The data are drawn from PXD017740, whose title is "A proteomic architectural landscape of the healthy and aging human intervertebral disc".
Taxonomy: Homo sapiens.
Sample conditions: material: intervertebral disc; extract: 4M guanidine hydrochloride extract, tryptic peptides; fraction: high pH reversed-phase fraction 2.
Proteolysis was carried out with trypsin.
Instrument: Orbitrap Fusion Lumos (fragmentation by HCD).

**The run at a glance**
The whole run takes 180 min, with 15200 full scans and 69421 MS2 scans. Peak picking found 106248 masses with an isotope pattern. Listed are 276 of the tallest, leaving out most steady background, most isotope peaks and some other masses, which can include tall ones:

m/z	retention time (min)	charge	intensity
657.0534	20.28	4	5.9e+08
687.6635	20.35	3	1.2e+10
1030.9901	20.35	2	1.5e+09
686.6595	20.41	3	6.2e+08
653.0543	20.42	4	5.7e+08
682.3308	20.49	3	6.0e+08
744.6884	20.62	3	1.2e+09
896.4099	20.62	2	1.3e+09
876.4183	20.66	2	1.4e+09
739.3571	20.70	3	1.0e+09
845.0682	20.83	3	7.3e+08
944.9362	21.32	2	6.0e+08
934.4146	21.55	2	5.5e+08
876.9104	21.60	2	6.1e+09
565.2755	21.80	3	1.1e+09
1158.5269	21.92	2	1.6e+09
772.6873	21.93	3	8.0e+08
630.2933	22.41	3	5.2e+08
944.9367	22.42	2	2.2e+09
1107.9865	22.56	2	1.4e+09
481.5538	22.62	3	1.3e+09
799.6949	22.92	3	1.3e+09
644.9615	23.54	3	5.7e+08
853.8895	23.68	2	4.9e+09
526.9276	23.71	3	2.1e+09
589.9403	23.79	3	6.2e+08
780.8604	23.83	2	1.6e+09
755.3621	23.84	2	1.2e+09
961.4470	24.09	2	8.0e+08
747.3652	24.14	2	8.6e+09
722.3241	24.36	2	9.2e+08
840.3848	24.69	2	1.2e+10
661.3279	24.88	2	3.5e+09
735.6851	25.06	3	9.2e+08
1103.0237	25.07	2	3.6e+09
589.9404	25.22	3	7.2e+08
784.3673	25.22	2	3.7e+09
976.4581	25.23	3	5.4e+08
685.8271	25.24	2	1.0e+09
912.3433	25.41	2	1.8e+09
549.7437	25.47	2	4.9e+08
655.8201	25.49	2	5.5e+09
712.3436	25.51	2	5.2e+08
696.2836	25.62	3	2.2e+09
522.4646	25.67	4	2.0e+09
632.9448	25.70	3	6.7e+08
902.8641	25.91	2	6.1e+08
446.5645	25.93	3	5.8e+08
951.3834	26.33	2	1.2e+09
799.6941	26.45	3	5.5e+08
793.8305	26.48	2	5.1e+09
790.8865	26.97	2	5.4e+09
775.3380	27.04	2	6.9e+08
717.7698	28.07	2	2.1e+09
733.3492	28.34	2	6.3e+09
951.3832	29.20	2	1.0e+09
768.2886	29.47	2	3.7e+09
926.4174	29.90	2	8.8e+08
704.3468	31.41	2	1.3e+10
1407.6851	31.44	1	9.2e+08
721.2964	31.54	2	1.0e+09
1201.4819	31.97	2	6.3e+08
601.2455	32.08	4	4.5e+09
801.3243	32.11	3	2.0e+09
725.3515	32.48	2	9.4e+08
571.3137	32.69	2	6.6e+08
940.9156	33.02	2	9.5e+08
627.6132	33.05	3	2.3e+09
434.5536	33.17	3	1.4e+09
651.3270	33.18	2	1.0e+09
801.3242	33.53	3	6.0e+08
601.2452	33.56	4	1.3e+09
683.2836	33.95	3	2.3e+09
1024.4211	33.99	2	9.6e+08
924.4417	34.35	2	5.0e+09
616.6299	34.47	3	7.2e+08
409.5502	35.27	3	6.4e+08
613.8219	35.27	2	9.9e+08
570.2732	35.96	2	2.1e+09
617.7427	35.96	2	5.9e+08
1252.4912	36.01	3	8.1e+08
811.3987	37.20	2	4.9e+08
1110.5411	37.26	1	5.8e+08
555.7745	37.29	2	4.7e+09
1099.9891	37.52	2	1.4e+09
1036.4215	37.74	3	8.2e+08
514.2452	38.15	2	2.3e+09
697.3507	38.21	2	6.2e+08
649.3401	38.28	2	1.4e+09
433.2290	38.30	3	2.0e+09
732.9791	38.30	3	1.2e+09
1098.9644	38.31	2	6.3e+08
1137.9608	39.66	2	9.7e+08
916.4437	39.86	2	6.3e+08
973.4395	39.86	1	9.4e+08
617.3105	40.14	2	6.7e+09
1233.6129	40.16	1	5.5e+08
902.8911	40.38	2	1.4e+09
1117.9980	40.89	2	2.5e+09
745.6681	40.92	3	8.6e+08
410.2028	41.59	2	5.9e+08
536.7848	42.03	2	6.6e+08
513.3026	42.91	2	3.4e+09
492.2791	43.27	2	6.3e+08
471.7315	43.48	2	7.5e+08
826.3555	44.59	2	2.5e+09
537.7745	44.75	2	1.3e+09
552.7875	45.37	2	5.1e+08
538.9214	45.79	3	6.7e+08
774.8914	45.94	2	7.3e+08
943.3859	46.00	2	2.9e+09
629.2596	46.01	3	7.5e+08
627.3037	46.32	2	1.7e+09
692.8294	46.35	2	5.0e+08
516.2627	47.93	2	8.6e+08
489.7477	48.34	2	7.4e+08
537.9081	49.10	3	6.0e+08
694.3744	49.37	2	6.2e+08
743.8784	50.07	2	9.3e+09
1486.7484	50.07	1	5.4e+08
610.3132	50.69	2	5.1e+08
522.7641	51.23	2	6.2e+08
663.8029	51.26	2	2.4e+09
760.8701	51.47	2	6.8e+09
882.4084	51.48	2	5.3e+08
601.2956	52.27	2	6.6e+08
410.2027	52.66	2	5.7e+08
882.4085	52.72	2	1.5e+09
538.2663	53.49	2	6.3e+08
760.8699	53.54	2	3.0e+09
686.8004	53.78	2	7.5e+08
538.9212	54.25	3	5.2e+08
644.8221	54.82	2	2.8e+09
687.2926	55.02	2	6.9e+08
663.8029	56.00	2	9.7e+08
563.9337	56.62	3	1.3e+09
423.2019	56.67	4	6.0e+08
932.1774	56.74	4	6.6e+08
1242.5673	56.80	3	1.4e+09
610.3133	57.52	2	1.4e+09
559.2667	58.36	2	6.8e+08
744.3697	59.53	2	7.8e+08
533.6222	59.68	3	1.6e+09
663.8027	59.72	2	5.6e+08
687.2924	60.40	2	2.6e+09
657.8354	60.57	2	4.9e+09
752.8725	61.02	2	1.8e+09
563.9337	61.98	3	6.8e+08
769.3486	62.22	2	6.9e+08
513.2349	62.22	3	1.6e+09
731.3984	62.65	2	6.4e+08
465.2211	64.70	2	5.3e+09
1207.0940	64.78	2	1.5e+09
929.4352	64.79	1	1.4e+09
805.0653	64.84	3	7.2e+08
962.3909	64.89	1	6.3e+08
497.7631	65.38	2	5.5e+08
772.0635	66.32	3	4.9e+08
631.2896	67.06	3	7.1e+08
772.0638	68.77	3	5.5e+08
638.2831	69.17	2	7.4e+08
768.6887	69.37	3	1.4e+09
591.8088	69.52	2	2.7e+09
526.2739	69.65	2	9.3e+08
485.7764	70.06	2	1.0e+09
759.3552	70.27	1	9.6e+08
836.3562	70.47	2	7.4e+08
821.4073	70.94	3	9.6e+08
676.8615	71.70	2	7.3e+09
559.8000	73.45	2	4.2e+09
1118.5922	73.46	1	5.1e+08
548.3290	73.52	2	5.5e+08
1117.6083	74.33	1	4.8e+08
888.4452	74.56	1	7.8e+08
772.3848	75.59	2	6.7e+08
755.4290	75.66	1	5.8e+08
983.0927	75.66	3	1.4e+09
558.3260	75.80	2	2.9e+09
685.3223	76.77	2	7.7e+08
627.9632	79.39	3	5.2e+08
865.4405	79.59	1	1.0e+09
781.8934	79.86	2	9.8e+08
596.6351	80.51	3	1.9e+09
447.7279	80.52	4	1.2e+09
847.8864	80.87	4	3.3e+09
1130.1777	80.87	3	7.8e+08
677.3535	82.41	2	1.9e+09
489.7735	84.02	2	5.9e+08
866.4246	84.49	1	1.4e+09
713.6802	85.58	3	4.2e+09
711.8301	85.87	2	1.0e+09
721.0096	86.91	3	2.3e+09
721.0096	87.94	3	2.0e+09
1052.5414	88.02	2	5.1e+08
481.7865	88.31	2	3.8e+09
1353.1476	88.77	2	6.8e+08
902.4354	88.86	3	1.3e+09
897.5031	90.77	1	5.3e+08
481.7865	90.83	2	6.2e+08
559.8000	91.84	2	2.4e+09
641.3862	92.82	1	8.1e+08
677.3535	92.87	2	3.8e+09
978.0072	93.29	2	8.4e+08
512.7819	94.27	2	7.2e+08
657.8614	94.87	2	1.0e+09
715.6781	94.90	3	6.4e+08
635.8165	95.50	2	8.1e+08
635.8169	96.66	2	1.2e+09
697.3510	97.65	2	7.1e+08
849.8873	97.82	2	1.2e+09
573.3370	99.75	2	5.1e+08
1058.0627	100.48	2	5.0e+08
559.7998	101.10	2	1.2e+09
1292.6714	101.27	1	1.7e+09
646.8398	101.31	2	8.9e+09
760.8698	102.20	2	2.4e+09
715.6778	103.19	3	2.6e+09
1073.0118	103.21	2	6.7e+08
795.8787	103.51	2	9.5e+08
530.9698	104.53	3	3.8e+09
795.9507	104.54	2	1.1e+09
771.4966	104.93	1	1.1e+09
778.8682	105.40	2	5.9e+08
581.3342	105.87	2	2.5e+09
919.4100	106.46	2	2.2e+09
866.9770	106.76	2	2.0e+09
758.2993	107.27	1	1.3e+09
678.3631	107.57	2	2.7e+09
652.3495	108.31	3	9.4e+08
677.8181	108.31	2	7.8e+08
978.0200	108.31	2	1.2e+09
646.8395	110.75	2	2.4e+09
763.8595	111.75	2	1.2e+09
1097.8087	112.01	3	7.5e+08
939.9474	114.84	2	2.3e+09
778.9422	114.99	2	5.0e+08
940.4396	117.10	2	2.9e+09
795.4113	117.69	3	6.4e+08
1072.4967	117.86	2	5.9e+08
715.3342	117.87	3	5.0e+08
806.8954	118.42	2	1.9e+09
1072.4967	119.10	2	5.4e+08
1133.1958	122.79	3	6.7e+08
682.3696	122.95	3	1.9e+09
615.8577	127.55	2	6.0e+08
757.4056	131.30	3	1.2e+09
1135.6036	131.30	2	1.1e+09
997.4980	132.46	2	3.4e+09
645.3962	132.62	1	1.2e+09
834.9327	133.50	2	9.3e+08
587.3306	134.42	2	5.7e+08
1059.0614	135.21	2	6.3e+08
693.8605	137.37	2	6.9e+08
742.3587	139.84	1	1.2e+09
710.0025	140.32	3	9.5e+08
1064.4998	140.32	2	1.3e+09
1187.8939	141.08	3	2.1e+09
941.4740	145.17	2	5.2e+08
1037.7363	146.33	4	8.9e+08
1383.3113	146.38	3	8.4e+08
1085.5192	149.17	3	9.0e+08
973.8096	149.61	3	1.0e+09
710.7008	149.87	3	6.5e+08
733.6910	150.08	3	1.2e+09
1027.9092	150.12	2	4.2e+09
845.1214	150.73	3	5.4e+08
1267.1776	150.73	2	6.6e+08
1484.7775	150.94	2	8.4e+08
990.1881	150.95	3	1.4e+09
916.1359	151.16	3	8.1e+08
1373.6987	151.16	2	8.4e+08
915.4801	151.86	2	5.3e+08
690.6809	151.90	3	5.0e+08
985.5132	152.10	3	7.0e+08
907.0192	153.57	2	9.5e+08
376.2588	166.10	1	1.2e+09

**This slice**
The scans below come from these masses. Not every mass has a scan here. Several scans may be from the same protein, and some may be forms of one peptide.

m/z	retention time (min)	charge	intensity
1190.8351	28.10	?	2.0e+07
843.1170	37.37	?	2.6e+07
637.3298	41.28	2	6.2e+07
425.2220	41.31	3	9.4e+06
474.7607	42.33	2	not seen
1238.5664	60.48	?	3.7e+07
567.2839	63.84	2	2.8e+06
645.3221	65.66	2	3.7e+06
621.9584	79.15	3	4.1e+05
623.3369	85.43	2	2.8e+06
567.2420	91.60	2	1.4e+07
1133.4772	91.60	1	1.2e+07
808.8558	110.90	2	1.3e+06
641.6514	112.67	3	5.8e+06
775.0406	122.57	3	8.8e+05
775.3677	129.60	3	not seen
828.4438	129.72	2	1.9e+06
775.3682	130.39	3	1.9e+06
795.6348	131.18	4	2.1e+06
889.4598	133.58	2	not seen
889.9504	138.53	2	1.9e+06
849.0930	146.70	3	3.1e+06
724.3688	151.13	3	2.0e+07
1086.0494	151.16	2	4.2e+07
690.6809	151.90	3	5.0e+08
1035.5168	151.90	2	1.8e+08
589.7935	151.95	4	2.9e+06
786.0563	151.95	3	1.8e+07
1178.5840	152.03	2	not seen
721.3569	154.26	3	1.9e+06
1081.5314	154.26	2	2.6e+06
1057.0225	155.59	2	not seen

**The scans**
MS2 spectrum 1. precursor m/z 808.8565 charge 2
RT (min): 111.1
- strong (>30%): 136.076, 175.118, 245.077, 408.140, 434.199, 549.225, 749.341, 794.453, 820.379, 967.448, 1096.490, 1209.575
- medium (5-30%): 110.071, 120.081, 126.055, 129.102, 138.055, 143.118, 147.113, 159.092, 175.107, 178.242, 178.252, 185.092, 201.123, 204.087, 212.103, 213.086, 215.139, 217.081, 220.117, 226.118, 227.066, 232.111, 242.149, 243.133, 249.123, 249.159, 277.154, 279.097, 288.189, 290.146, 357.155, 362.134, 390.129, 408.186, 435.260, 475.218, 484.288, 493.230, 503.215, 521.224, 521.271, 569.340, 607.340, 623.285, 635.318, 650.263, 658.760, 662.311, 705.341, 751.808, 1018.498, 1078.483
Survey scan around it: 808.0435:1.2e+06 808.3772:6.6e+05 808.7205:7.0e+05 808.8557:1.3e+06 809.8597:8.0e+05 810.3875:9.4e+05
Labelled peaks:
y1 +R: 175.118
y2 +N(deam): 290.146
y4 +GS: 434.199
y5 +D: 549.225
y6 +L: 662.311
y7 +S: 749.341
y8 +A: 820.379
y9 +F: 967.448
y10 +E: 1096.490
y11 +I: 1209.575
b2 +ED: 245.077
b3 +Y: 408.140
b4 +I: 521.224
b5 +E: 650.263
y9-H2O++: 475.218
y10-H2O: 1078.483
b2-H2O: 227.066
b3-H2O: 390.129
b4-H2O: 503.215
a2: 217.081
a4: 493.230
internal-SL: 201.123
internal-IE-CO: 215.139
internal-IE: 243.133
internal-YI-CO: 249.159
internal-YI: 277.154
internal-DY: 279.097
imm. F: 120.081
imm. Y: 136.076
ID: EDYIEFASLDGSN(deam)R 99%

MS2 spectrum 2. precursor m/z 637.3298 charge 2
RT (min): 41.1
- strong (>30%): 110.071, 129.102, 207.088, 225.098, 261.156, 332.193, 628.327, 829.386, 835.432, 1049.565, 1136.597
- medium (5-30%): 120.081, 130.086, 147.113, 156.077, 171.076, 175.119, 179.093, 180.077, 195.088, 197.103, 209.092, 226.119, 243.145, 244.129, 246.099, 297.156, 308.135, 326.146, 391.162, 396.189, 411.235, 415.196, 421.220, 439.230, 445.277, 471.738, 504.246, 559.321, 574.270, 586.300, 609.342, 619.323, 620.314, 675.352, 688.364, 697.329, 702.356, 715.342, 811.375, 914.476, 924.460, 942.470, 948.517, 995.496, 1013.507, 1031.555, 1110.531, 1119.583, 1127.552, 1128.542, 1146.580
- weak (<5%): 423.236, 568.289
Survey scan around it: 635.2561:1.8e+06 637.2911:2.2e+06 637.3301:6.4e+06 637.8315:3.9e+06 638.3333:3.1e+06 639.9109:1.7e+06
Labelled peaks:
y1 +K: 147.113
y2 +N: 261.156
y3 +A: 332.193
y4 +L: 445.277
y5 +N: 559.321
y6 +E: 688.364
y7 +F: 835.432
y8 +I: 948.517
y9 +T: 1049.565
y10 +S: 1136.597
b2 +HS: 225.098
b3 +T: 326.146
b4 +I: 439.230
b5 +F: 586.300
b6 +E: 715.342
b7 +N: 829.386
b7++: 415.196
b8 +L: 942.470
b8++: 471.738
b9 +A: 1013.507
b10 +N: 1127.552
y1-H2O: 129.102
y1-NH3: 130.086
y2-H2O: 243.145
y2-NH3: 244.129
y9-H2O: 1031.555
b2-H2O: 207.088
b3-H2O: 308.135
b4-H2O: 421.220
b5-H2O: 568.289
b6-H2O: 697.329
b7-H2O: 811.375
b8-H2O: 924.460
b9-H2O: 995.496
b10-NH3: 1110.531
a2: 197.103
a4: 411.235
a8: 914.476
p-H2O++: 628.327
internal-FEN: 391.162
internal-IFEN: 504.246
imm. H: 110.071
imm. F: 120.081
ID: HSTIFENLANK 99%

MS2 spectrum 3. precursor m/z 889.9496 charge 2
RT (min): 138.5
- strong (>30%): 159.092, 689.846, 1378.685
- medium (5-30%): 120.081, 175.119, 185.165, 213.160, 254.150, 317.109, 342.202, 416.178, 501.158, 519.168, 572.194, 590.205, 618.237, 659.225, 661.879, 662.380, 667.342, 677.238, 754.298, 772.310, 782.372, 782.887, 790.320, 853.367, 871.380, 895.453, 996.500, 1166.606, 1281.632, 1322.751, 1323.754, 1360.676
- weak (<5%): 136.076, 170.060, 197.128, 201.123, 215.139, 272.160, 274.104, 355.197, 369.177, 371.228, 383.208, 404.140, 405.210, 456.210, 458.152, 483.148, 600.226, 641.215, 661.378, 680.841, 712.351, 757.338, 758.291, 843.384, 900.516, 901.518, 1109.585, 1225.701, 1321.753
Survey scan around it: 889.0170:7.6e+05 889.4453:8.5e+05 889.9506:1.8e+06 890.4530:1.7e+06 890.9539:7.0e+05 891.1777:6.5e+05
Labelled peaks:
y1 +R: 175.119
y3 +TE: 405.210
y5 +YV: 667.342
y6 +D: 782.372
y7 +L: 895.453
y8 +T: 996.500
y9 +L: 1109.585
y10 +G: 1166.606
y11 +N(deam): 1281.632
y12 +P: 1378.685
y12++: 689.846
y13++ +W: 782.887
b2 +IT: 215.139
y12-H2O: 1360.676
y12-H2O++: 680.841
b2-H2O: 197.128
b3-H2O: 383.208
internal-VT: 201.123
internal-GLT-H2O: 254.150
internal-GLT: 272.160
imm. Y: 136.076
imm. W: 159.092
ID: ITWPN(deam)GLTLDYVTER 99%

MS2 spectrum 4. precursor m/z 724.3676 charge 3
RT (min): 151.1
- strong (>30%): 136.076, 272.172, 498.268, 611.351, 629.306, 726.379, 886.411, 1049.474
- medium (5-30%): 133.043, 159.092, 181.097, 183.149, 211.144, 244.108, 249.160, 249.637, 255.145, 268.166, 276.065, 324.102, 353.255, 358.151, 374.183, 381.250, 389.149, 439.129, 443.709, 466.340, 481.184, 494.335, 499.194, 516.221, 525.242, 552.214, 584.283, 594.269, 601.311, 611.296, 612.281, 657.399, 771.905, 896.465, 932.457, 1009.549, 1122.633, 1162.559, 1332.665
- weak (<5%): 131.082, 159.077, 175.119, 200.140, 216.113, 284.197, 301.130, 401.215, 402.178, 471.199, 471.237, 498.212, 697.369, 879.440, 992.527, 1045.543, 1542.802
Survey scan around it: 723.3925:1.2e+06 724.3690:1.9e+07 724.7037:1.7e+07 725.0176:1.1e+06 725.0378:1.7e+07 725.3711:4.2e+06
Labelled peaks:
y1 +R: 175.119
y2 +P: 272.172
y3 +E: 401.215
y4 +P: 498.268
y4++: 249.637
y5 +L: 611.351
y6 +D: 726.379
y7 +C(cam): 886.411
y7++: 443.709
y8 +Y: 1049.474
y8++: 525.242
y9 +L: 1162.559
y11 +GL: 1332.665
y13 +PI: 1542.802
y13++: 771.905
b2 +SA: 159.077
b4 +GW: 402.178
b5 +N: 516.221
b6 +I: 629.306
b9 +PIG: 896.465
b10 +L: 1009.549
b11 +L: 1122.633
y2-NH3: 255.145
b5-H2O: 498.212
b5-NH3: 499.194
b6-H2O: 611.296
b6-NH3: 612.281
b9-NH3: 879.440
b10-NH3: 992.527
a2: 131.082
a4: 374.183
a6: 601.311
internal-IP-CO: 183.149
internal-IP: 211.144
internal-GW-CO: 216.113
internal-GW: 244.108
internal-PIG: 268.166
internal-C(cam)D: 276.065
internal-IGL: 284.197
internal-WN: 301.130
internal-YC(cam): 324.102
internal-GWN: 358.151
internal-IPIG: 381.250
internal-C(cam)DL: 389.149
internal-YC(cam)D: 439.129
internal-GWNI: 471.237
internal-PIGLL: 494.335
internal-LYC(cam)D: 552.214
internal-PIGLLY: 657.399
imm. C(cam): 133.043
imm. Y: 136.076
imm. W: 159.092
ID: SAGWNIPIGLLYC(cam)DLPEPR 99%

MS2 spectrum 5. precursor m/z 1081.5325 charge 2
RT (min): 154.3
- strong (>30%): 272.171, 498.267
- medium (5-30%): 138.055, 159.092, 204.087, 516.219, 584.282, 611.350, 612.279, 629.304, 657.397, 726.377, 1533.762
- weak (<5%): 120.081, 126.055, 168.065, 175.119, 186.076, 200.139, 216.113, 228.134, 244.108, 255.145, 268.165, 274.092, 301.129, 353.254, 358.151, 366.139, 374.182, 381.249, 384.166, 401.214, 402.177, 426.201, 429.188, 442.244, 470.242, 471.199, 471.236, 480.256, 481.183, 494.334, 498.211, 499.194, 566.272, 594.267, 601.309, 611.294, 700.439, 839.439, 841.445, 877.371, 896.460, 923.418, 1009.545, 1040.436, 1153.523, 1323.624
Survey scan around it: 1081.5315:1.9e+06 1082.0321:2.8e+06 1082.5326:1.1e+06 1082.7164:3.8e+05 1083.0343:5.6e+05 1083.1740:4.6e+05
Relative to scan 4, this peptide measures about 9.03 Da lighter. Shared peaks include that scan's b9, b10, y1, y2, y3, y4, y5 and y6. Shifted by that mass: that scan's y7 to 877.371, y8 to 1040.436, y9 to 1153.523, y11 to 1323.624, y13 to 1533.762.
Labelled peaks:
y1 +R: 175.119
y2 +P: 272.171
y3 +E: 401.214
y4 +P: 498.267
y5 +L: 611.350
y6 +D: 726.377
y7 +C(triox): 877.371
y8 +Y: 1040.436
y9 +L: 1153.523
y11 +GL: 1323.624
y13 +PI: 1533.762
b4: 402.177
b5 +N: 516.219
b6 +I: 629.304
b8 +PI: 839.439
b9 +G: 896.460
b10 +L: 1009.545
y2-NH3: 255.145
y4-H2O: 480.256
b4-H2O: 384.166
b5-H2O: 498.211
b5-NH3: 499.194
b6-H2O: 611.294
b6-NH3: 612.279
a4: 374.182
a6: 601.309
internal-NI-CO: 200.139
internal-GW-CO: 216.113
internal-NI: 228.134
internal-GW: 244.108
internal-PIG: 268.165
internal-WN: 301.129
internal-GWN: 358.151
internal-IPIG: 381.249
internal-AGWN: 429.188
internal-GWNI: 471.236
internal-PIGLL: 494.334
internal-PIGLLY: 657.397
imm. W: 159.092
ID: SAGWNIPIGLLYC(triox)DLPEPR 90%

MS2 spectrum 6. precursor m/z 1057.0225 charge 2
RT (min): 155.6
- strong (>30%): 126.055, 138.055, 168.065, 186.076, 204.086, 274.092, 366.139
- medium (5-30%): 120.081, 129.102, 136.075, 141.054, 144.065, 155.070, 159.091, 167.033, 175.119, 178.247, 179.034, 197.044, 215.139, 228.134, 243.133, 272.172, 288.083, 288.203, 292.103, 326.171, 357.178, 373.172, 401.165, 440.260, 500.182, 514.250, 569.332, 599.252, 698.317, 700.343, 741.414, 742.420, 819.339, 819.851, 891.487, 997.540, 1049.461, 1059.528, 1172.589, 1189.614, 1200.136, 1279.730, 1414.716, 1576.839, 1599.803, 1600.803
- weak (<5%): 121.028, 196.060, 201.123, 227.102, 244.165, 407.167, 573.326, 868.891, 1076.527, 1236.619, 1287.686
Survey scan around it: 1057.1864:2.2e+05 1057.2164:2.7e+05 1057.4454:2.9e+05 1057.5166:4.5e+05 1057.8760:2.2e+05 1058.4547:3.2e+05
Labelled peaks: none
ID: not identified

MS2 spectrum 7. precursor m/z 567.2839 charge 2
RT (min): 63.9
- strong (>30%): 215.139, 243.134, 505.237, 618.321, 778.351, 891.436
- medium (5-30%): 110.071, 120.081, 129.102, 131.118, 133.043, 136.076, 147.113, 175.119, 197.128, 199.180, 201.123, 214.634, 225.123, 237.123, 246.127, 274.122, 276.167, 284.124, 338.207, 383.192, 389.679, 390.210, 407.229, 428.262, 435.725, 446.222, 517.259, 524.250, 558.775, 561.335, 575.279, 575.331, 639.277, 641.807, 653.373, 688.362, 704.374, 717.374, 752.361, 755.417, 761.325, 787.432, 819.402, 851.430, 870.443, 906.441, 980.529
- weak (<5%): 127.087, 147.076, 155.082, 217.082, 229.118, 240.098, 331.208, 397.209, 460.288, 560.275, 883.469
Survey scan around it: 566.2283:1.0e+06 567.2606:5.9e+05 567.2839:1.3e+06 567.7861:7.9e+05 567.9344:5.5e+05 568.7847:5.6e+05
Labelled peaks:
y1 +R: 175.119
y2 +T: 276.167
y3 +N: 390.210
y4 +D: 505.237
y5 +L: 618.321
y6 +C(cam): 778.351
y6++: 389.679
y7 +L: 891.436
y7++: 446.222
b2 +EL: 243.134
y6-NH3: 761.325
b2-H2O: 225.123
b3-H2O: 338.207
a2: 215.139
p-NH3++: 558.775
internal-LD-CO: 201.123
internal-LD: 229.118
internal-LC(cam)-CO: 246.127
internal-LC(cam): 274.122
imm. C(cam): 133.043
ID: ELLC(cam)LDNTR 99%

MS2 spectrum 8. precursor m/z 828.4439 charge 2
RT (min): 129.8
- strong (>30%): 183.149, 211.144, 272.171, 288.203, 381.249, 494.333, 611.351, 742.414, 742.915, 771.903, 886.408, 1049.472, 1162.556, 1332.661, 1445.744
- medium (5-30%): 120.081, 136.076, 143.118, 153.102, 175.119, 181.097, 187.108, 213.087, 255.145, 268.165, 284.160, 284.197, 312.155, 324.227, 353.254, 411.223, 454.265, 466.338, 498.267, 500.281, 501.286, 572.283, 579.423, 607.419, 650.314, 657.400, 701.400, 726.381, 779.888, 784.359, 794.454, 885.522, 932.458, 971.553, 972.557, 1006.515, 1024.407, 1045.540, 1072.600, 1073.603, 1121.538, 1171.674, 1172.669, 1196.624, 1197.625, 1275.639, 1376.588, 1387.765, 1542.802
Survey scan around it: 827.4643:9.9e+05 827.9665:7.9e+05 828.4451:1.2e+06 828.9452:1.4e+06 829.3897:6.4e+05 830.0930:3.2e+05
Relative to scan 4, this peptide measures about 515.21 Da lighter. The peaks in common include scan 4's y5, y6, y7, y8, y9, y11, y13 and y13++. Shifted by that mass: that scan's b9 to 381.249 (b4 here), b10 to 494.333 (b5 here), b11 to 607.419 (b6 here).
Labelled peaks:
y1 +R: 175.119
y2 +P: 272.171
y4 +PE: 498.267
y5 +L: 611.351
y6 +D: 726.381
y7 +C(cam): 886.408
y8 +Y: 1049.472
y9 +L: 1162.556
y10 +L: 1275.639
y11 +G: 1332.661
y12 +I: 1445.744
y13 +P: 1542.802
y13++: 771.903
b2 +IP: 211.144
b3 +I: 324.227
b4 +G: 381.249
b5 +L: 494.333
b6 +L: 607.419
b9 +YC(cam)D: 1045.540
y2-NH3: 255.145
a2: 183.149
a4: 353.254
a5: 466.338
a6: 579.423
internal-PIG: 268.165
internal-IGL: 284.197
internal-PIGLLY: 657.400
imm. Y: 136.076
ID: IPIGLLYC(cam)DLPEPR 99%

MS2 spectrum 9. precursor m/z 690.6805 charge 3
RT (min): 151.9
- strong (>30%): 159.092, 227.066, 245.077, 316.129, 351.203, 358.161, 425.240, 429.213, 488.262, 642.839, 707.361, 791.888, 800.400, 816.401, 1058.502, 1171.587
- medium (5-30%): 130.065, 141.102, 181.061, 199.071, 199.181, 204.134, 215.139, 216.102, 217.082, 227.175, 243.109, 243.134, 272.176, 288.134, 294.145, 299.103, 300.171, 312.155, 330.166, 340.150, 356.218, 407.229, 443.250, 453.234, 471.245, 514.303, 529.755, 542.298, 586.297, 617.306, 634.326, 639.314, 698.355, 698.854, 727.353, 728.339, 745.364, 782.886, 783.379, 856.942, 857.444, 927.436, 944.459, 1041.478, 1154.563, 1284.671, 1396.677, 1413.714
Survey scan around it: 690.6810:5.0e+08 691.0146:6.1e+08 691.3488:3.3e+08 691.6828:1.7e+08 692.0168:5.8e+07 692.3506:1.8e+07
Labelled peaks:
y2 +GK: 204.134
y3 +F: 351.203
y4 +H: 488.262
y5 +E: 617.306
y6 +Q: 745.364
y7 +A: 816.401
y8 +Q: 944.459
y9 +N: 1058.502
y9++: 529.755
y10 +L: 1171.587
y10++: 586.297
y11 +L: 1284.671
y11++: 642.839
y12 +E: 1413.714
y12++: 707.361
y13++ +W: 800.400
y14++ +I: 856.942
b2 +ED: 245.077
b3 +L: 358.161
b4 +I: 471.245
y6-H2O: 727.353
y6-NH3: 728.339
y8-NH3: 927.436
y9-NH3: 1041.478
y10-NH3: 1154.563
y11-NH3++: 634.326
y12-NH3: 1396.677
y12-H2O++: 698.355
y12-NH3++: 698.854
y13-NH3++: 791.888
b2-H2O: 227.066
b3-H2O: 340.150
b4-H2O: 453.234
b5-H2O: 639.314
a2: 217.082
a3: 330.166
a4: 443.250
internal-LI-CO: 199.181
internal-EL-CO: 215.139
internal-LI: 227.175
internal-NQ: 243.109
internal-EL: 243.134
internal-IW-CO: 272.176
internal-WE-CO: 288.134
internal-IW: 300.171
internal-WE: 316.129
internal-ELL: 356.218
internal-IWE: 429.213
internal-LIWE: 542.298
imm. W: 159.092
y14++ M+1: 857.444
ID: EDLIWELLNQAQEHFGK 99%

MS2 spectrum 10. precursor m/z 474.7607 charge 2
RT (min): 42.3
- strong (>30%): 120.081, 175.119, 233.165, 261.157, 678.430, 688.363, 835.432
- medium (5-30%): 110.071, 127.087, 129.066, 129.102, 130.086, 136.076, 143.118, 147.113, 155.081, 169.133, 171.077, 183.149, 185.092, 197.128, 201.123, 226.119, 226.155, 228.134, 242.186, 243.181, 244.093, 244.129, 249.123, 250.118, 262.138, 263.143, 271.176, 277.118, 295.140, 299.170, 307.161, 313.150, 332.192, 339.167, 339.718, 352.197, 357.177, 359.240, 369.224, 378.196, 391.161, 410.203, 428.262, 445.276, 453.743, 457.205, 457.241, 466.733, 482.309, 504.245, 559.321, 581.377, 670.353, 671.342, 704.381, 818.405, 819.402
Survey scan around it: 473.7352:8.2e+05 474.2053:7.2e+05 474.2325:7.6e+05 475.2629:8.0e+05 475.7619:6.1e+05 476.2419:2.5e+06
Compared with scan 2, the neutral mass is about 325.14 Da lighter. The peaks in common include that scan's y1, y3, y4, y5 and y7. Moved by the same mass: scan 2's b5 to 261.157 (b2 here), b7 to 504.245 (b4 here), b9 to 688.363 (b6 here).
Labelled peaks:
y1 +K: 147.113
y3 +AN: 332.192
y4 +L: 445.276
y5 +N: 559.321
y7 +FE: 835.432
b2 +IF: 261.157
b4 +EN: 504.245
b6 +LA: 688.363
y1-H2O: 129.102
y1-NH3: 130.086
y2-NH3: 244.129
y7-NH3: 818.405
b6-H2O: 670.353
b6-NH3: 671.342
a2: 233.165
internal-NL: 228.134
internal-EN: 244.093
internal-FE-CO: 249.123
internal-FE: 277.118
internal-NLA: 299.170
internal-ENL-H2O: 339.167
internal-ENL: 357.177
internal-FEN: 391.161
imm. F: 120.081
ID: IFENLANK 99%

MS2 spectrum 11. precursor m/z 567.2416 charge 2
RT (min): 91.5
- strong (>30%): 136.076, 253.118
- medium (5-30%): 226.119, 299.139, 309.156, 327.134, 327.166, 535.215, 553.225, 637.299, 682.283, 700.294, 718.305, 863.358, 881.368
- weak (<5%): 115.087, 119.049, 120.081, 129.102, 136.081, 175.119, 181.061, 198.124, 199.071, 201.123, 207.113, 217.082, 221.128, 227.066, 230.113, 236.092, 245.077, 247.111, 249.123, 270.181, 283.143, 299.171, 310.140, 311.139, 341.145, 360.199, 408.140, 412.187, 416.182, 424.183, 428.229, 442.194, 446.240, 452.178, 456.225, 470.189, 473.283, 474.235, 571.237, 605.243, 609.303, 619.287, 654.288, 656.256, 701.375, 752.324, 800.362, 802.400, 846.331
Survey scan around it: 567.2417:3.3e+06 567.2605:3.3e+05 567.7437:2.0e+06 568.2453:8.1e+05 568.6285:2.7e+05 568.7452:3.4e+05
Labelled peaks:
y2 +YA: 253.118
y3 +Y: 416.182
b2 +ED: 245.077
b4 +PQ: 470.189
b5 +T: 571.237
b6 +F: 718.305
b7 +Y: 881.368
b2-H2O: 227.066
b4-H2O: 452.178
b5-H2O: 553.225
b6-H2O: 700.294
b7-H2O: 863.358
a2: 217.082
a4: 442.194
internal-PQ-CO: 198.124
internal-TF-CO: 221.128
internal-PQ: 226.119
internal-QT: 230.113
internal-TF: 249.123
internal-FY-CO: 283.143
internal-YY-CO: 299.139
internal-PQT-H2O: 309.156
internal-FY: 311.139
internal-YY: 327.134
internal-PQT: 327.166
internal-DPQ: 341.145
internal-TFY: 412.187
internal-PQTF: 474.235
internal-PQTFY: 637.299
internal-PQTFYY: 800.362
imm. F: 120.081
imm. Y: 136.076
ID: EDPQTFYYA 99%

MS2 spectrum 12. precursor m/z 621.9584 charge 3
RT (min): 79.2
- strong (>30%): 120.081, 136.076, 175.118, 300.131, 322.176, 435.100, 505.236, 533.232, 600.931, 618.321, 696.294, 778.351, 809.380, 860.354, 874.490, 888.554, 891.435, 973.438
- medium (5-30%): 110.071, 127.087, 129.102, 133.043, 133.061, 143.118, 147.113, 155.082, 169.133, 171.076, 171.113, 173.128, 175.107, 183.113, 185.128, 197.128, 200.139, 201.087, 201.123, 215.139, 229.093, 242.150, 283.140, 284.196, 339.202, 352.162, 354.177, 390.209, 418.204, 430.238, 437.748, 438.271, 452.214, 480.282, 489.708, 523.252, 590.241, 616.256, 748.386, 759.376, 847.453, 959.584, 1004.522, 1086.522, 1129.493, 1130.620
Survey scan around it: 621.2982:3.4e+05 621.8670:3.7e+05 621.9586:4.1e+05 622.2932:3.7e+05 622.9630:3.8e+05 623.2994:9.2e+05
Labelled peaks:
y1 +R: 175.118
y3 +NT: 390.209
y4 +D: 505.236
y5 +L: 618.321
y6 +C(cam): 778.351
y7 +L: 891.435
y8 +L: 1004.522
b7: 860.354
b8 +L: 973.438
b9 +L: 1086.522
imm. C(cam): 133.043
imm. Y: 136.076
ID: ADRD(-h2o)QYELLC(cam)LDNTR 35%; else AD(-h2o)RDQYELLC(cam)LDNTR 35%; else ADRDQYE(-h2o)LLC(cam)LDNTR 20%
The site of the modification is ambiguous.

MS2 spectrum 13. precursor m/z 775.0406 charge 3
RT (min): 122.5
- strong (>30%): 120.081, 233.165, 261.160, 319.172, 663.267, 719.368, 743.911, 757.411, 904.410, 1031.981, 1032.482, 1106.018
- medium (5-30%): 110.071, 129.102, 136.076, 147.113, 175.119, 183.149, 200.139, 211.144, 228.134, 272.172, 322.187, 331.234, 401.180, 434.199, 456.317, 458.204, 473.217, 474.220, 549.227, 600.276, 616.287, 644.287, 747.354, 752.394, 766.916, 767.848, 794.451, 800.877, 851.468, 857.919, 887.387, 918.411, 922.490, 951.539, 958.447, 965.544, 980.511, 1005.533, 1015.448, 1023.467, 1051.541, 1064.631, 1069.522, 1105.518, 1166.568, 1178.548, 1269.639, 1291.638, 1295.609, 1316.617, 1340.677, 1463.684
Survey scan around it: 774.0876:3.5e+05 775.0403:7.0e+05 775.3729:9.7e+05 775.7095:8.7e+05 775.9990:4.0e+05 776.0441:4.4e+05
Labelled peaks:
y1 +R: 175.119
y3 +GS: 319.172
y4 +D: 434.199
y5 +D: 549.227
y6 +N: 663.267
y8 +QI: 904.410
y12: 1316.617
y13 +F: 1463.684
y14++ +H: 800.877
y17++ +SDI: 958.447
y18++ +F: 1031.981
y19++ +F: 1105.518
b2 +IF: 261.160
b11: 1291.638
y8-NH3: 887.387
y9-NH3: 1015.448
y18-NH3++: 1023.467
a2: 233.165
internal-NI-CO: 200.139
internal-NI: 228.134
imm. H: 110.071
imm. F: 120.081
y18++ M+1: 1032.482
y19++ M+1: 1106.018
ID: IFFSDIHFGNIQQINDDGSR 99%

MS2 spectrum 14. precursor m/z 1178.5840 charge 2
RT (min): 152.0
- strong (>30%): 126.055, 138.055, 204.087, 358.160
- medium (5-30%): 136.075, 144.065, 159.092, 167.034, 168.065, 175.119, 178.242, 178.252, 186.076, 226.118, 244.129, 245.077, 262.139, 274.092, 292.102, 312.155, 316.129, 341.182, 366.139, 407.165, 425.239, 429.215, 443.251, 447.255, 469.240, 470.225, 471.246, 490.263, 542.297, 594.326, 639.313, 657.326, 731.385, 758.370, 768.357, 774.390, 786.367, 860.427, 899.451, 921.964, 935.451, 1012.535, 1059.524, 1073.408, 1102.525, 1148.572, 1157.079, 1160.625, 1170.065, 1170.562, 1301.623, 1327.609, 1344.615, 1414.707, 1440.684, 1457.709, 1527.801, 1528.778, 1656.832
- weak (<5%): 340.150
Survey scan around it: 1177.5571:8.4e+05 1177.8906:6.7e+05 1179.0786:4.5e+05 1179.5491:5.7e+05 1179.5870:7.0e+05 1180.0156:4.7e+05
Labelled peaks: none
ID: not identified

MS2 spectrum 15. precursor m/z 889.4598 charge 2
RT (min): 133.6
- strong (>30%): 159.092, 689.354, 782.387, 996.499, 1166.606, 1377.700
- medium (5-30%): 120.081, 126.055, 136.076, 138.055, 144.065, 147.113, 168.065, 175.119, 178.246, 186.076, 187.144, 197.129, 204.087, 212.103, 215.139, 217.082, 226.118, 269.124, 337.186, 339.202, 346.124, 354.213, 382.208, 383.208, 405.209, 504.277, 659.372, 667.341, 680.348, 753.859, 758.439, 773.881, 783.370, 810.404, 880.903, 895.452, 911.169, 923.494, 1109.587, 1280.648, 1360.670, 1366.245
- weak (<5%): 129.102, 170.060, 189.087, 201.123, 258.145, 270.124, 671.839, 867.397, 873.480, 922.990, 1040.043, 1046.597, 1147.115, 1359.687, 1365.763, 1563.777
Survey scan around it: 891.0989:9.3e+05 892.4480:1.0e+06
Relative to scan 3, this peptide measures about 0.98 Da lighter. Shared peaks include scan 3's b2, y1, y3, y5, y7, y8, y9 and y10. Moved by the same mass, divided by the ion's charge: that scan's y11 to 1280.648, y12 to 1377.700, y12++ to 689.354, y13++ to 782.387.
Labelled peaks:
y1 +R: 175.119
y3 +TE: 405.209
y4 +V: 504.277
y5 +Y: 667.341
y7 +LD: 895.452
y8 +T: 996.499
y9 +L: 1109.587
y10 +G: 1166.606
y11 +N: 1280.648
y12 +P: 1377.700
y12++: 689.354
y13 +W: 1563.777
y13++: 782.387
b2 +IT: 215.139
y12-H2O: 1359.687
y12-NH3: 1360.670
y12-H2O++: 680.348
y13-NH3++: 773.881
b2-H2O: 197.129
b3-H2O: 383.208
a2: 187.144
internal-VT: 201.123
internal-PN: 212.103
internal-PNG: 269.124
internal-PNGL: 382.208
imm. Y: 136.076
imm. W: 159.092
ID: ITWPNGLTLDYVTER 99%

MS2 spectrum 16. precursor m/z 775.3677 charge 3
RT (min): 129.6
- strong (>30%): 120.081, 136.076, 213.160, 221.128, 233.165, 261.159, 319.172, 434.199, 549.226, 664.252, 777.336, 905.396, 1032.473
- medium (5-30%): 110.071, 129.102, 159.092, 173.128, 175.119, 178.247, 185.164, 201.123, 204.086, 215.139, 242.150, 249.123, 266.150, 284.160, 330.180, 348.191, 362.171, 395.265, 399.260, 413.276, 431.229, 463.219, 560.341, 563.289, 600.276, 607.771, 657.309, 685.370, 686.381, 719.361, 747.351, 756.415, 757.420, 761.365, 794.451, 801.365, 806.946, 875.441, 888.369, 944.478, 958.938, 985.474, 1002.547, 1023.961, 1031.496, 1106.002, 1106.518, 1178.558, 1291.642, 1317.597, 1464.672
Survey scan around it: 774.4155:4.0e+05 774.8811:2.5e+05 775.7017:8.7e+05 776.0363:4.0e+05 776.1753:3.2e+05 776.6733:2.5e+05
Relative to scan 13, the neutral mass is about 0.98 Da heavier. The peaks in common include scan 13's b2, b11, y1, y3, y4 and y5. Moved by the same mass, divided by the ion's charge: that scan's y6 to 664.252, y8 to 905.396, y12 to 1317.597, y13 to 1464.672, y14++ to 801.365.
Labelled peaks:
y1 +R: 175.119
y3 +GS: 319.172
y4 +D: 434.199
y5 +D: 549.226
y6 +N(deam): 664.252
y7 +I: 777.336
y8 +Q: 905.396
y12: 1317.597
y13 +F: 1464.672
y14++ +H: 801.365
y17++ +SDI: 958.938
y18++ +F: 1032.473
y19++ +F: 1106.002
b2 +IF: 261.159
b10: 1178.558
b11 +I: 1291.642
y8-NH3: 888.369
y18-NH3++: 1023.961
a2: 233.165
internal-IQ: 242.150
internal-FSDI: 463.219
imm. H: 110.071
imm. F: 120.081
ID: IFFSDIHFGNIQQIN(deam)DDGSR 99%

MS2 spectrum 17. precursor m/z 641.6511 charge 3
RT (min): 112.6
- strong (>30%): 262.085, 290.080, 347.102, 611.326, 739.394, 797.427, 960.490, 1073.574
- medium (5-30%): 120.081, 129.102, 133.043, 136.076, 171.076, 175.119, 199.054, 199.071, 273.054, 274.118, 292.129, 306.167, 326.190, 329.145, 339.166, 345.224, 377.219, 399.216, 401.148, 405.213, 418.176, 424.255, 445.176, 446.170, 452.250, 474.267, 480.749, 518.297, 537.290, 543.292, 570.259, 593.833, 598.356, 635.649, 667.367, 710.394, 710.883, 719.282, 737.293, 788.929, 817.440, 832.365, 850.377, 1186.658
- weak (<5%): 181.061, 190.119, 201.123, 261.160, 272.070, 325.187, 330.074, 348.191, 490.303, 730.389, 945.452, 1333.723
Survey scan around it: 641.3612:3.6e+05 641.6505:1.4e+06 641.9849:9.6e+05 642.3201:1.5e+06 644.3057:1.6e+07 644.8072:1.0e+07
Labelled peaks:
y1 +R: 175.119
y3 +GI: 345.224
y4 +E: 474.267
y5 +H: 611.326
y5++: 306.167
y6 +V: 710.394
y7 +S: 797.427
y7++: 399.216
y8 +Y: 960.490
y8++: 480.749
y9 +L: 1073.574
y9++: 537.290
y10 +L: 1186.658
y10++: 593.833
y11 +F: 1333.723
y11++: 667.367
y12++ +S: 710.883
y13++ +G: 739.394
y14++ +V: 788.929
y15++ +G: 817.440
b2 +C(cam)E: 290.080
b3 +G: 347.102
b4 +V: 446.170
b7 +GSF: 737.293
b8 +L: 850.377
y13-H2O++: 730.389
b2-H2O: 272.070
b7-H2O: 719.282
b8-H2O: 832.365
b9-H2O: 945.452
a1: 133.043
a2: 262.085
a4: 418.176
p-H2O+++: 635.649
internal-FL: 261.160
internal-GSF-H2O: 274.118
internal-GSF: 292.129
internal-SFL: 348.191
internal-GSFL: 405.213
imm. F: 120.081
imm. Y: 136.076
ID: C(cam)EGVGSFLLYSVHEGIR 99%

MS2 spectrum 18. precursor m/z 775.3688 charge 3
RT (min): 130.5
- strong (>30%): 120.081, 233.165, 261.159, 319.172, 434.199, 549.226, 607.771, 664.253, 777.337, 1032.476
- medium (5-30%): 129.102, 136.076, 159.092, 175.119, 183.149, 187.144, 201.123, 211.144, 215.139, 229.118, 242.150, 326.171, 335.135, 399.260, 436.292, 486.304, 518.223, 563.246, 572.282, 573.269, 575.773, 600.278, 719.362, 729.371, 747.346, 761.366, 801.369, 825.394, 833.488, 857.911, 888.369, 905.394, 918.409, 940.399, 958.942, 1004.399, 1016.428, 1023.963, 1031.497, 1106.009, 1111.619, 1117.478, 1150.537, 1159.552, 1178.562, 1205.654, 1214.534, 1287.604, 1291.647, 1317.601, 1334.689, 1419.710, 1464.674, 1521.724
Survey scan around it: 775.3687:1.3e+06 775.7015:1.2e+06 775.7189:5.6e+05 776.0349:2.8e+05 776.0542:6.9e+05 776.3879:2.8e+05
Same precursor as scan 16. Shared peaks include scan 16's y7, y8, y12, y13, y14++, y17++, y18++ and y19++.
Labelled peaks:
y1 +R: 175.119
y3 +GS: 319.172
y4 +D: 434.199
y5 +D: 549.226
y6 +N(deam): 664.253
y7 +I: 777.337
y8 +Q: 905.394
y12: 1317.601
y13 +F: 1464.674
y14++ +H: 801.369
y15++ +I: 857.911
y17++ +SD: 958.942
y18++ +F: 1032.476
y19++ +F: 1106.009
b2 +IF: 261.159
b10: 1178.562
b11 +I: 1291.647
b12 +Q: 1419.710
y8-NH3: 888.369
y9-NH3: 1016.428
y18-NH3++: 1023.963
a2: 233.165
internal-DI-CO: 201.123
internal-DI: 229.118
internal-IQ: 242.150
imm. F: 120.081
ID: IFFSDIHFGNIQQIN(deam)DDGSR 99%

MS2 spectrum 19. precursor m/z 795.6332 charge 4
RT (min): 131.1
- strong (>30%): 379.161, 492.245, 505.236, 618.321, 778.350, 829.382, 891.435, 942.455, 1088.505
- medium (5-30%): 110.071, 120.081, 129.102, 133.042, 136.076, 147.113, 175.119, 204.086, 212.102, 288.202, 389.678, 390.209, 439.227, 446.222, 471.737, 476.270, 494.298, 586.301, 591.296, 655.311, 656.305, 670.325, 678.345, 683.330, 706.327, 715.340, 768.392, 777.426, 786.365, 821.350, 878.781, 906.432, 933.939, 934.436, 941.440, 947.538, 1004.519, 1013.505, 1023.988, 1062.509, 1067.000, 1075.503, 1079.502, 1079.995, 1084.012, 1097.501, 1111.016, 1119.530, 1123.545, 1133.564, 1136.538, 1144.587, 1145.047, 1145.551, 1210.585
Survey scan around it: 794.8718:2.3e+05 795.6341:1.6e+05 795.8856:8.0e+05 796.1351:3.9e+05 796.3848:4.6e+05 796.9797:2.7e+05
Against scan 2, this peptide measures about 1905.86 Da heavier. Recurring here: that scan's b4, b5, b6, b7, b8++ and b9.
Labelled peaks:
y1 +R: 175.119
y3 +NT: 390.209
y4 +D: 505.236
y5 +L: 618.321
y6 +C(cam): 778.350
y6++: 389.678
y7 +L: 891.435
y7++: 446.222
y8 +L: 1004.519
y9 +E: 1133.564
y15++: 941.440
y17++ +NK(carb): 1084.012
y18++ +A: 1119.530
b4: 439.227
b5 +F: 586.301
b6 +E: 715.340
b7 +N: 829.382
b8++ +L: 471.737
b9 +A: 1013.505
b17++: 1023.988
b18++ +E: 1088.505
b19++ +L: 1145.047
y17-NH3++: 1075.503
y18-NH3++: 1111.016
b16-NH3++: 933.939
b18-H2O++: 1079.502
b18-NH3++: 1079.995
b19-NH3++: 1136.538
imm. H: 110.071
imm. F: 120.081
imm. C(cam): 133.042
imm. Y: 136.076
b16-NH3++ M+1: 934.436
b19++ M+1: 1145.551
ID: HSTIFENLANK(carb)ADRDQYELLC(cam)LDNTR 90%

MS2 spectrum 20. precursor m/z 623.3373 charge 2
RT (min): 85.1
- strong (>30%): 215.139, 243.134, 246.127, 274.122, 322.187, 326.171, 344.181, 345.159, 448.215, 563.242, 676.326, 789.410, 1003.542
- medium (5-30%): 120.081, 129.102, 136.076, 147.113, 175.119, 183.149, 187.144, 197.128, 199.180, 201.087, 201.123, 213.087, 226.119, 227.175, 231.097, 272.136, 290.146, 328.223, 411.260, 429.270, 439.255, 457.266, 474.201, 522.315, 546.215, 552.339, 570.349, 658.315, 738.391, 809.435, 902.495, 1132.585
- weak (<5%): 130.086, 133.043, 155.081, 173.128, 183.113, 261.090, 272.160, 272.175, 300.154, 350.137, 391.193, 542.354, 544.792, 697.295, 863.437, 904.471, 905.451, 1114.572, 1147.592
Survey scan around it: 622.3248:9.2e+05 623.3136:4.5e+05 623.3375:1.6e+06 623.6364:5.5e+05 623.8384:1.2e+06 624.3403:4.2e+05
Labelled peaks:
y1 +R: 175.119
y2 +D: 290.146
y3 +T: 391.193
y4 +G: 448.215
y5 +N(deam): 563.242
y6 +L: 676.326
y7 +L: 789.410
y8 +I: 902.495
y9 +T: 1003.542
y10 +E: 1132.585
b2 +IE: 243.134
b3 +T: 344.181
b4 +I: 457.266
b5 +L: 570.349
y2-H2O: 272.136
y5-NH3: 546.215
y6-H2O: 658.315
y10-H2O: 1114.572
b3-H2O: 326.171
b4-H2O: 439.255
b5-H2O: 552.339
a2: 215.139
a4: 429.270
a5: 542.354
internal-IL-CO: 199.180
internal-ET-H2O: 213.087
internal-IL: 227.175
internal-ET: 231.097
internal-TIL: 328.223
ID: IETILLN(deam)GTDR 99%

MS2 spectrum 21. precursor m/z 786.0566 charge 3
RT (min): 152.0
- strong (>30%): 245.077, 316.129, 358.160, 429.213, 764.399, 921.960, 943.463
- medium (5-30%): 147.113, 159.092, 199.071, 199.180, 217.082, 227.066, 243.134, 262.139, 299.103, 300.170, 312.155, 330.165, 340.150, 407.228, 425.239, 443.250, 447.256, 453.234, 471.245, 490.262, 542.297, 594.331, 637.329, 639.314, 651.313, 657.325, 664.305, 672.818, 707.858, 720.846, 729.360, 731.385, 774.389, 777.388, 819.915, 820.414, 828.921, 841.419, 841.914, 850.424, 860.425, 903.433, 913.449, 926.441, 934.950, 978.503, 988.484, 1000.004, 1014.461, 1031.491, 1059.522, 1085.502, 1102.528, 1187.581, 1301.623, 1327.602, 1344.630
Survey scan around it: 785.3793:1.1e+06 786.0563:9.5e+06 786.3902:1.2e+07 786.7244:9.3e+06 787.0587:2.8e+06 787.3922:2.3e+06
Against scan 9, this peptide measures about 286.13 Da heavier. The peaks in common include that scan's b2, b3 and b4. Shifted by that mass: that scan's y2 to 490.262 (y4 here), y3 to 637.329 (y5 here), y4 to 774.389 (y6 here), y5 to 903.433 (y7 here), y6 to 1031.491 (y8 here).
Labelled peaks:
y1 +K: 147.113
y2 +D: 262.139
y4 +GK(carb): 490.262
y5 +F: 637.329
y6 +H: 774.389
y7 +E: 903.433
y8 +Q: 1031.491
y9 +A: 1102.528
y11 +NQ: 1344.630
y11++: 672.818
y12++ +L: 729.360
y14++ +EL: 850.424
y15++ +W: 943.463
y16++ +I: 1000.004
b2 +ED: 245.077
b3 +L: 358.160
b4 +I: 471.245
b5 +W: 657.325
b14++: 860.425
y8-NH3: 1014.461
y9-NH3: 1085.502
y11-NH3: 1327.602
y11-NH3++: 664.305
y12-NH3++: 720.846
y13-NH3++: 777.388
y14-H2O++: 841.419
y14-NH3++: 841.914
y15-NH3++: 934.950
b2-H2O: 227.066
b3-H2O: 340.150
b4-H2O: 453.234
b5-H2O: 639.314
a2: 217.082
a3: 330.165
a4: 443.250
internal-EL: 243.134
internal-IW: 300.170
internal-WE: 316.129
internal-IWE: 429.213
internal-LIWE: 542.297
imm. W: 159.092
ID: EDLIWELLNQAQEHFGK(carb)DK 85%

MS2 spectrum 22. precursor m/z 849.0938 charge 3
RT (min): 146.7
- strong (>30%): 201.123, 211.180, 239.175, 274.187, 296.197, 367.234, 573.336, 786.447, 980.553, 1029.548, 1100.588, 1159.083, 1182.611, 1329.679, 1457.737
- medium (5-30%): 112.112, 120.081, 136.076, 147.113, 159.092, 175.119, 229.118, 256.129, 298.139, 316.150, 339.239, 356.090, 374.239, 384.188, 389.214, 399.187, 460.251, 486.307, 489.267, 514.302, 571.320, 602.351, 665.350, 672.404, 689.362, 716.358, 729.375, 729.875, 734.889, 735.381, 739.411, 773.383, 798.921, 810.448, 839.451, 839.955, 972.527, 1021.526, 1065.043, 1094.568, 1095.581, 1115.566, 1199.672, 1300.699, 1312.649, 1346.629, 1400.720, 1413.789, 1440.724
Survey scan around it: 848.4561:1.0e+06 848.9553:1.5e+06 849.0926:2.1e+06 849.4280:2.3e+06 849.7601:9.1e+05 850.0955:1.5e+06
Labelled peaks:
y1 +R: 175.119
y2 +V: 274.187
y3 +D: 389.214
y4 +A: 460.251
y5 +L: 573.336
y6 +V: 672.404
y7 +N: 786.447
y8 +W: 972.527
y9 +G: 1029.548
y10 +A: 1100.588
y12 +TV: 1300.699
y13 +I: 1413.789
y18++: 1021.526
y19++ +S: 1065.043
y20++ +T: 1115.566
y21++ +S: 1159.083
b2 +DL: 229.118
b3 +S: 316.150
b12: 1346.629
b3-H2O: 298.139
b4-H2O: 399.187
a2: 201.123
imm. F: 120.081
imm. W: 159.092
ID: DLSTSFQESHITVAGWNVLADVR 99%

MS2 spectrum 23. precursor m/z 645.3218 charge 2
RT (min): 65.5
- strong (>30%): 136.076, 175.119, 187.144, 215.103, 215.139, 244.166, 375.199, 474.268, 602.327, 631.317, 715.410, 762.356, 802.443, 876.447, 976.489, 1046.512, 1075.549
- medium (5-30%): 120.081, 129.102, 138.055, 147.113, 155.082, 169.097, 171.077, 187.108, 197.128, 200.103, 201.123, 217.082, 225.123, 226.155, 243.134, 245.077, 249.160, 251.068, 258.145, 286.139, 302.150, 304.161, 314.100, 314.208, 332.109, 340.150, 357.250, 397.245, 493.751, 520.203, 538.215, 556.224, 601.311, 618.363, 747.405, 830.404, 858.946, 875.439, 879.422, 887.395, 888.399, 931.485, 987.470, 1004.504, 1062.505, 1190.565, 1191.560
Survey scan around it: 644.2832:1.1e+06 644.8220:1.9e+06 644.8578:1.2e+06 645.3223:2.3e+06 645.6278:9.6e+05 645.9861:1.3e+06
Labelled peaks:
y1 +K: 147.113
y2 +P: 244.166
y3 +L: 357.250
y5 +NF: 618.363
y6 +E: 747.405
y7 +E: 876.447
y8 +Q: 1004.504
y9 +A: 1075.549
y10 +D: 1190.565
b2 +VD: 215.103
b3 +A: 286.139
y1-H2O: 129.102
y2-H2O: 226.155
y8-NH3: 987.470
y8-H2O++: 493.751
a2: 187.108
a3: 258.145
internal-EENF: 520.203
imm. F: 120.081
y10 M+1: 1191.560
ID: VDAQEENFLPK 99%

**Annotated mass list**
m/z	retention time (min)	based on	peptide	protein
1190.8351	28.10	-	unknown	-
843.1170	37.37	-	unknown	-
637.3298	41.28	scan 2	HSTIFENLANK	TF
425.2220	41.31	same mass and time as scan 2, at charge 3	HSTIFENLANK	TF
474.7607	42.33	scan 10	IFENLANK	TF
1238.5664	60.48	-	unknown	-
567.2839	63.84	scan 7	ELLC(cam)LDNTR	TF
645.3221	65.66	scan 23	VDAQEENFLPK	SULF2
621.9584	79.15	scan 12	ADRD(-h2o)QYELLC(cam)LDNTR (site uncertain)	TF
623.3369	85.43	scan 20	IETILLN(deam)GTDR	LRP1
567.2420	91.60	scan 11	EDPQTFYYA	TF
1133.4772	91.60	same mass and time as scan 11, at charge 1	EDPQTFYYA	TF
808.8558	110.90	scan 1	EDYIEFASLDGSN(deam)R	LRP1
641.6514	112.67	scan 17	C(cam)EGVGSFLLYSVHEGIR	LRP1
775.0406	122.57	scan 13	IFFSDIHFGNIQQINDDGSR	LRP1
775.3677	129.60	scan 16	IFFSDIHFGNIQQIN(deam)DDGSR	LRP1
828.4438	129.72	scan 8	IPIGLLYC(cam)DLPEPR	TF
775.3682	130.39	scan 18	IFFSDIHFGNIQQIN(deam)DDGSR	LRP1
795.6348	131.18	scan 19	HSTIFENLANK(carb)ADRDQYELLC(cam)LDNTR	TF
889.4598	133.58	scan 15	ITWPNGLTLDYVTER	LRP1
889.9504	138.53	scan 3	ITWPN(deam)GLTLDYVTER	LRP1
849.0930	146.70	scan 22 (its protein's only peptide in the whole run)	DLSTSFQESHITVAGWNVLADVR	PAMR1 (rests on one peptide)
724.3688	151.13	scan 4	SAGWNIPIGLLYC(cam)DLPEPR	TF
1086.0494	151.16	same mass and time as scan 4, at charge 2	SAGWNIPIGLLYC(cam)DLPEPR	TF
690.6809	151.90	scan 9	EDLIWELLNQAQEHFGK	TF
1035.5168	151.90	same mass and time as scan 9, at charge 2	EDLIWELLNQAQEHFGK	TF
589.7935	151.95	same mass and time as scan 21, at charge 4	EDLIWELLNQAQEHFGK(carb)DK	TF
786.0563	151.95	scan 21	EDLIWELLNQAQEHFGK(carb)DK	TF
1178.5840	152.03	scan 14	unknown	-
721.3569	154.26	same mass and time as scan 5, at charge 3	SAGWNIPIGLLYC(triox)DLPEPR	TF
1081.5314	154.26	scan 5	SAGWNIPIGLLYC(triox)DLPEPR	TF
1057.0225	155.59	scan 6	unknown	-

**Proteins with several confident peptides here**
- Scans 1, 3, 13, 15, 16, 17, 18 and 20: 5 peptides of Prolow-density lipoprotein receptor-related protein 1 (LRP1, Q07954). These scans cover residues 723-733, 1886-1902, 2255-2274, 3188-3202 and 3210-3223 of its 4544 residues.
- Scans 2, 4, 5, 7, 8, 9, 10, 11, 12, 19 and 21: 10 peptides of Serotransferrin (TF, P02787). These scans cover residues 108-116, 144-162, 226-251 and 279-297 of its 698 residues.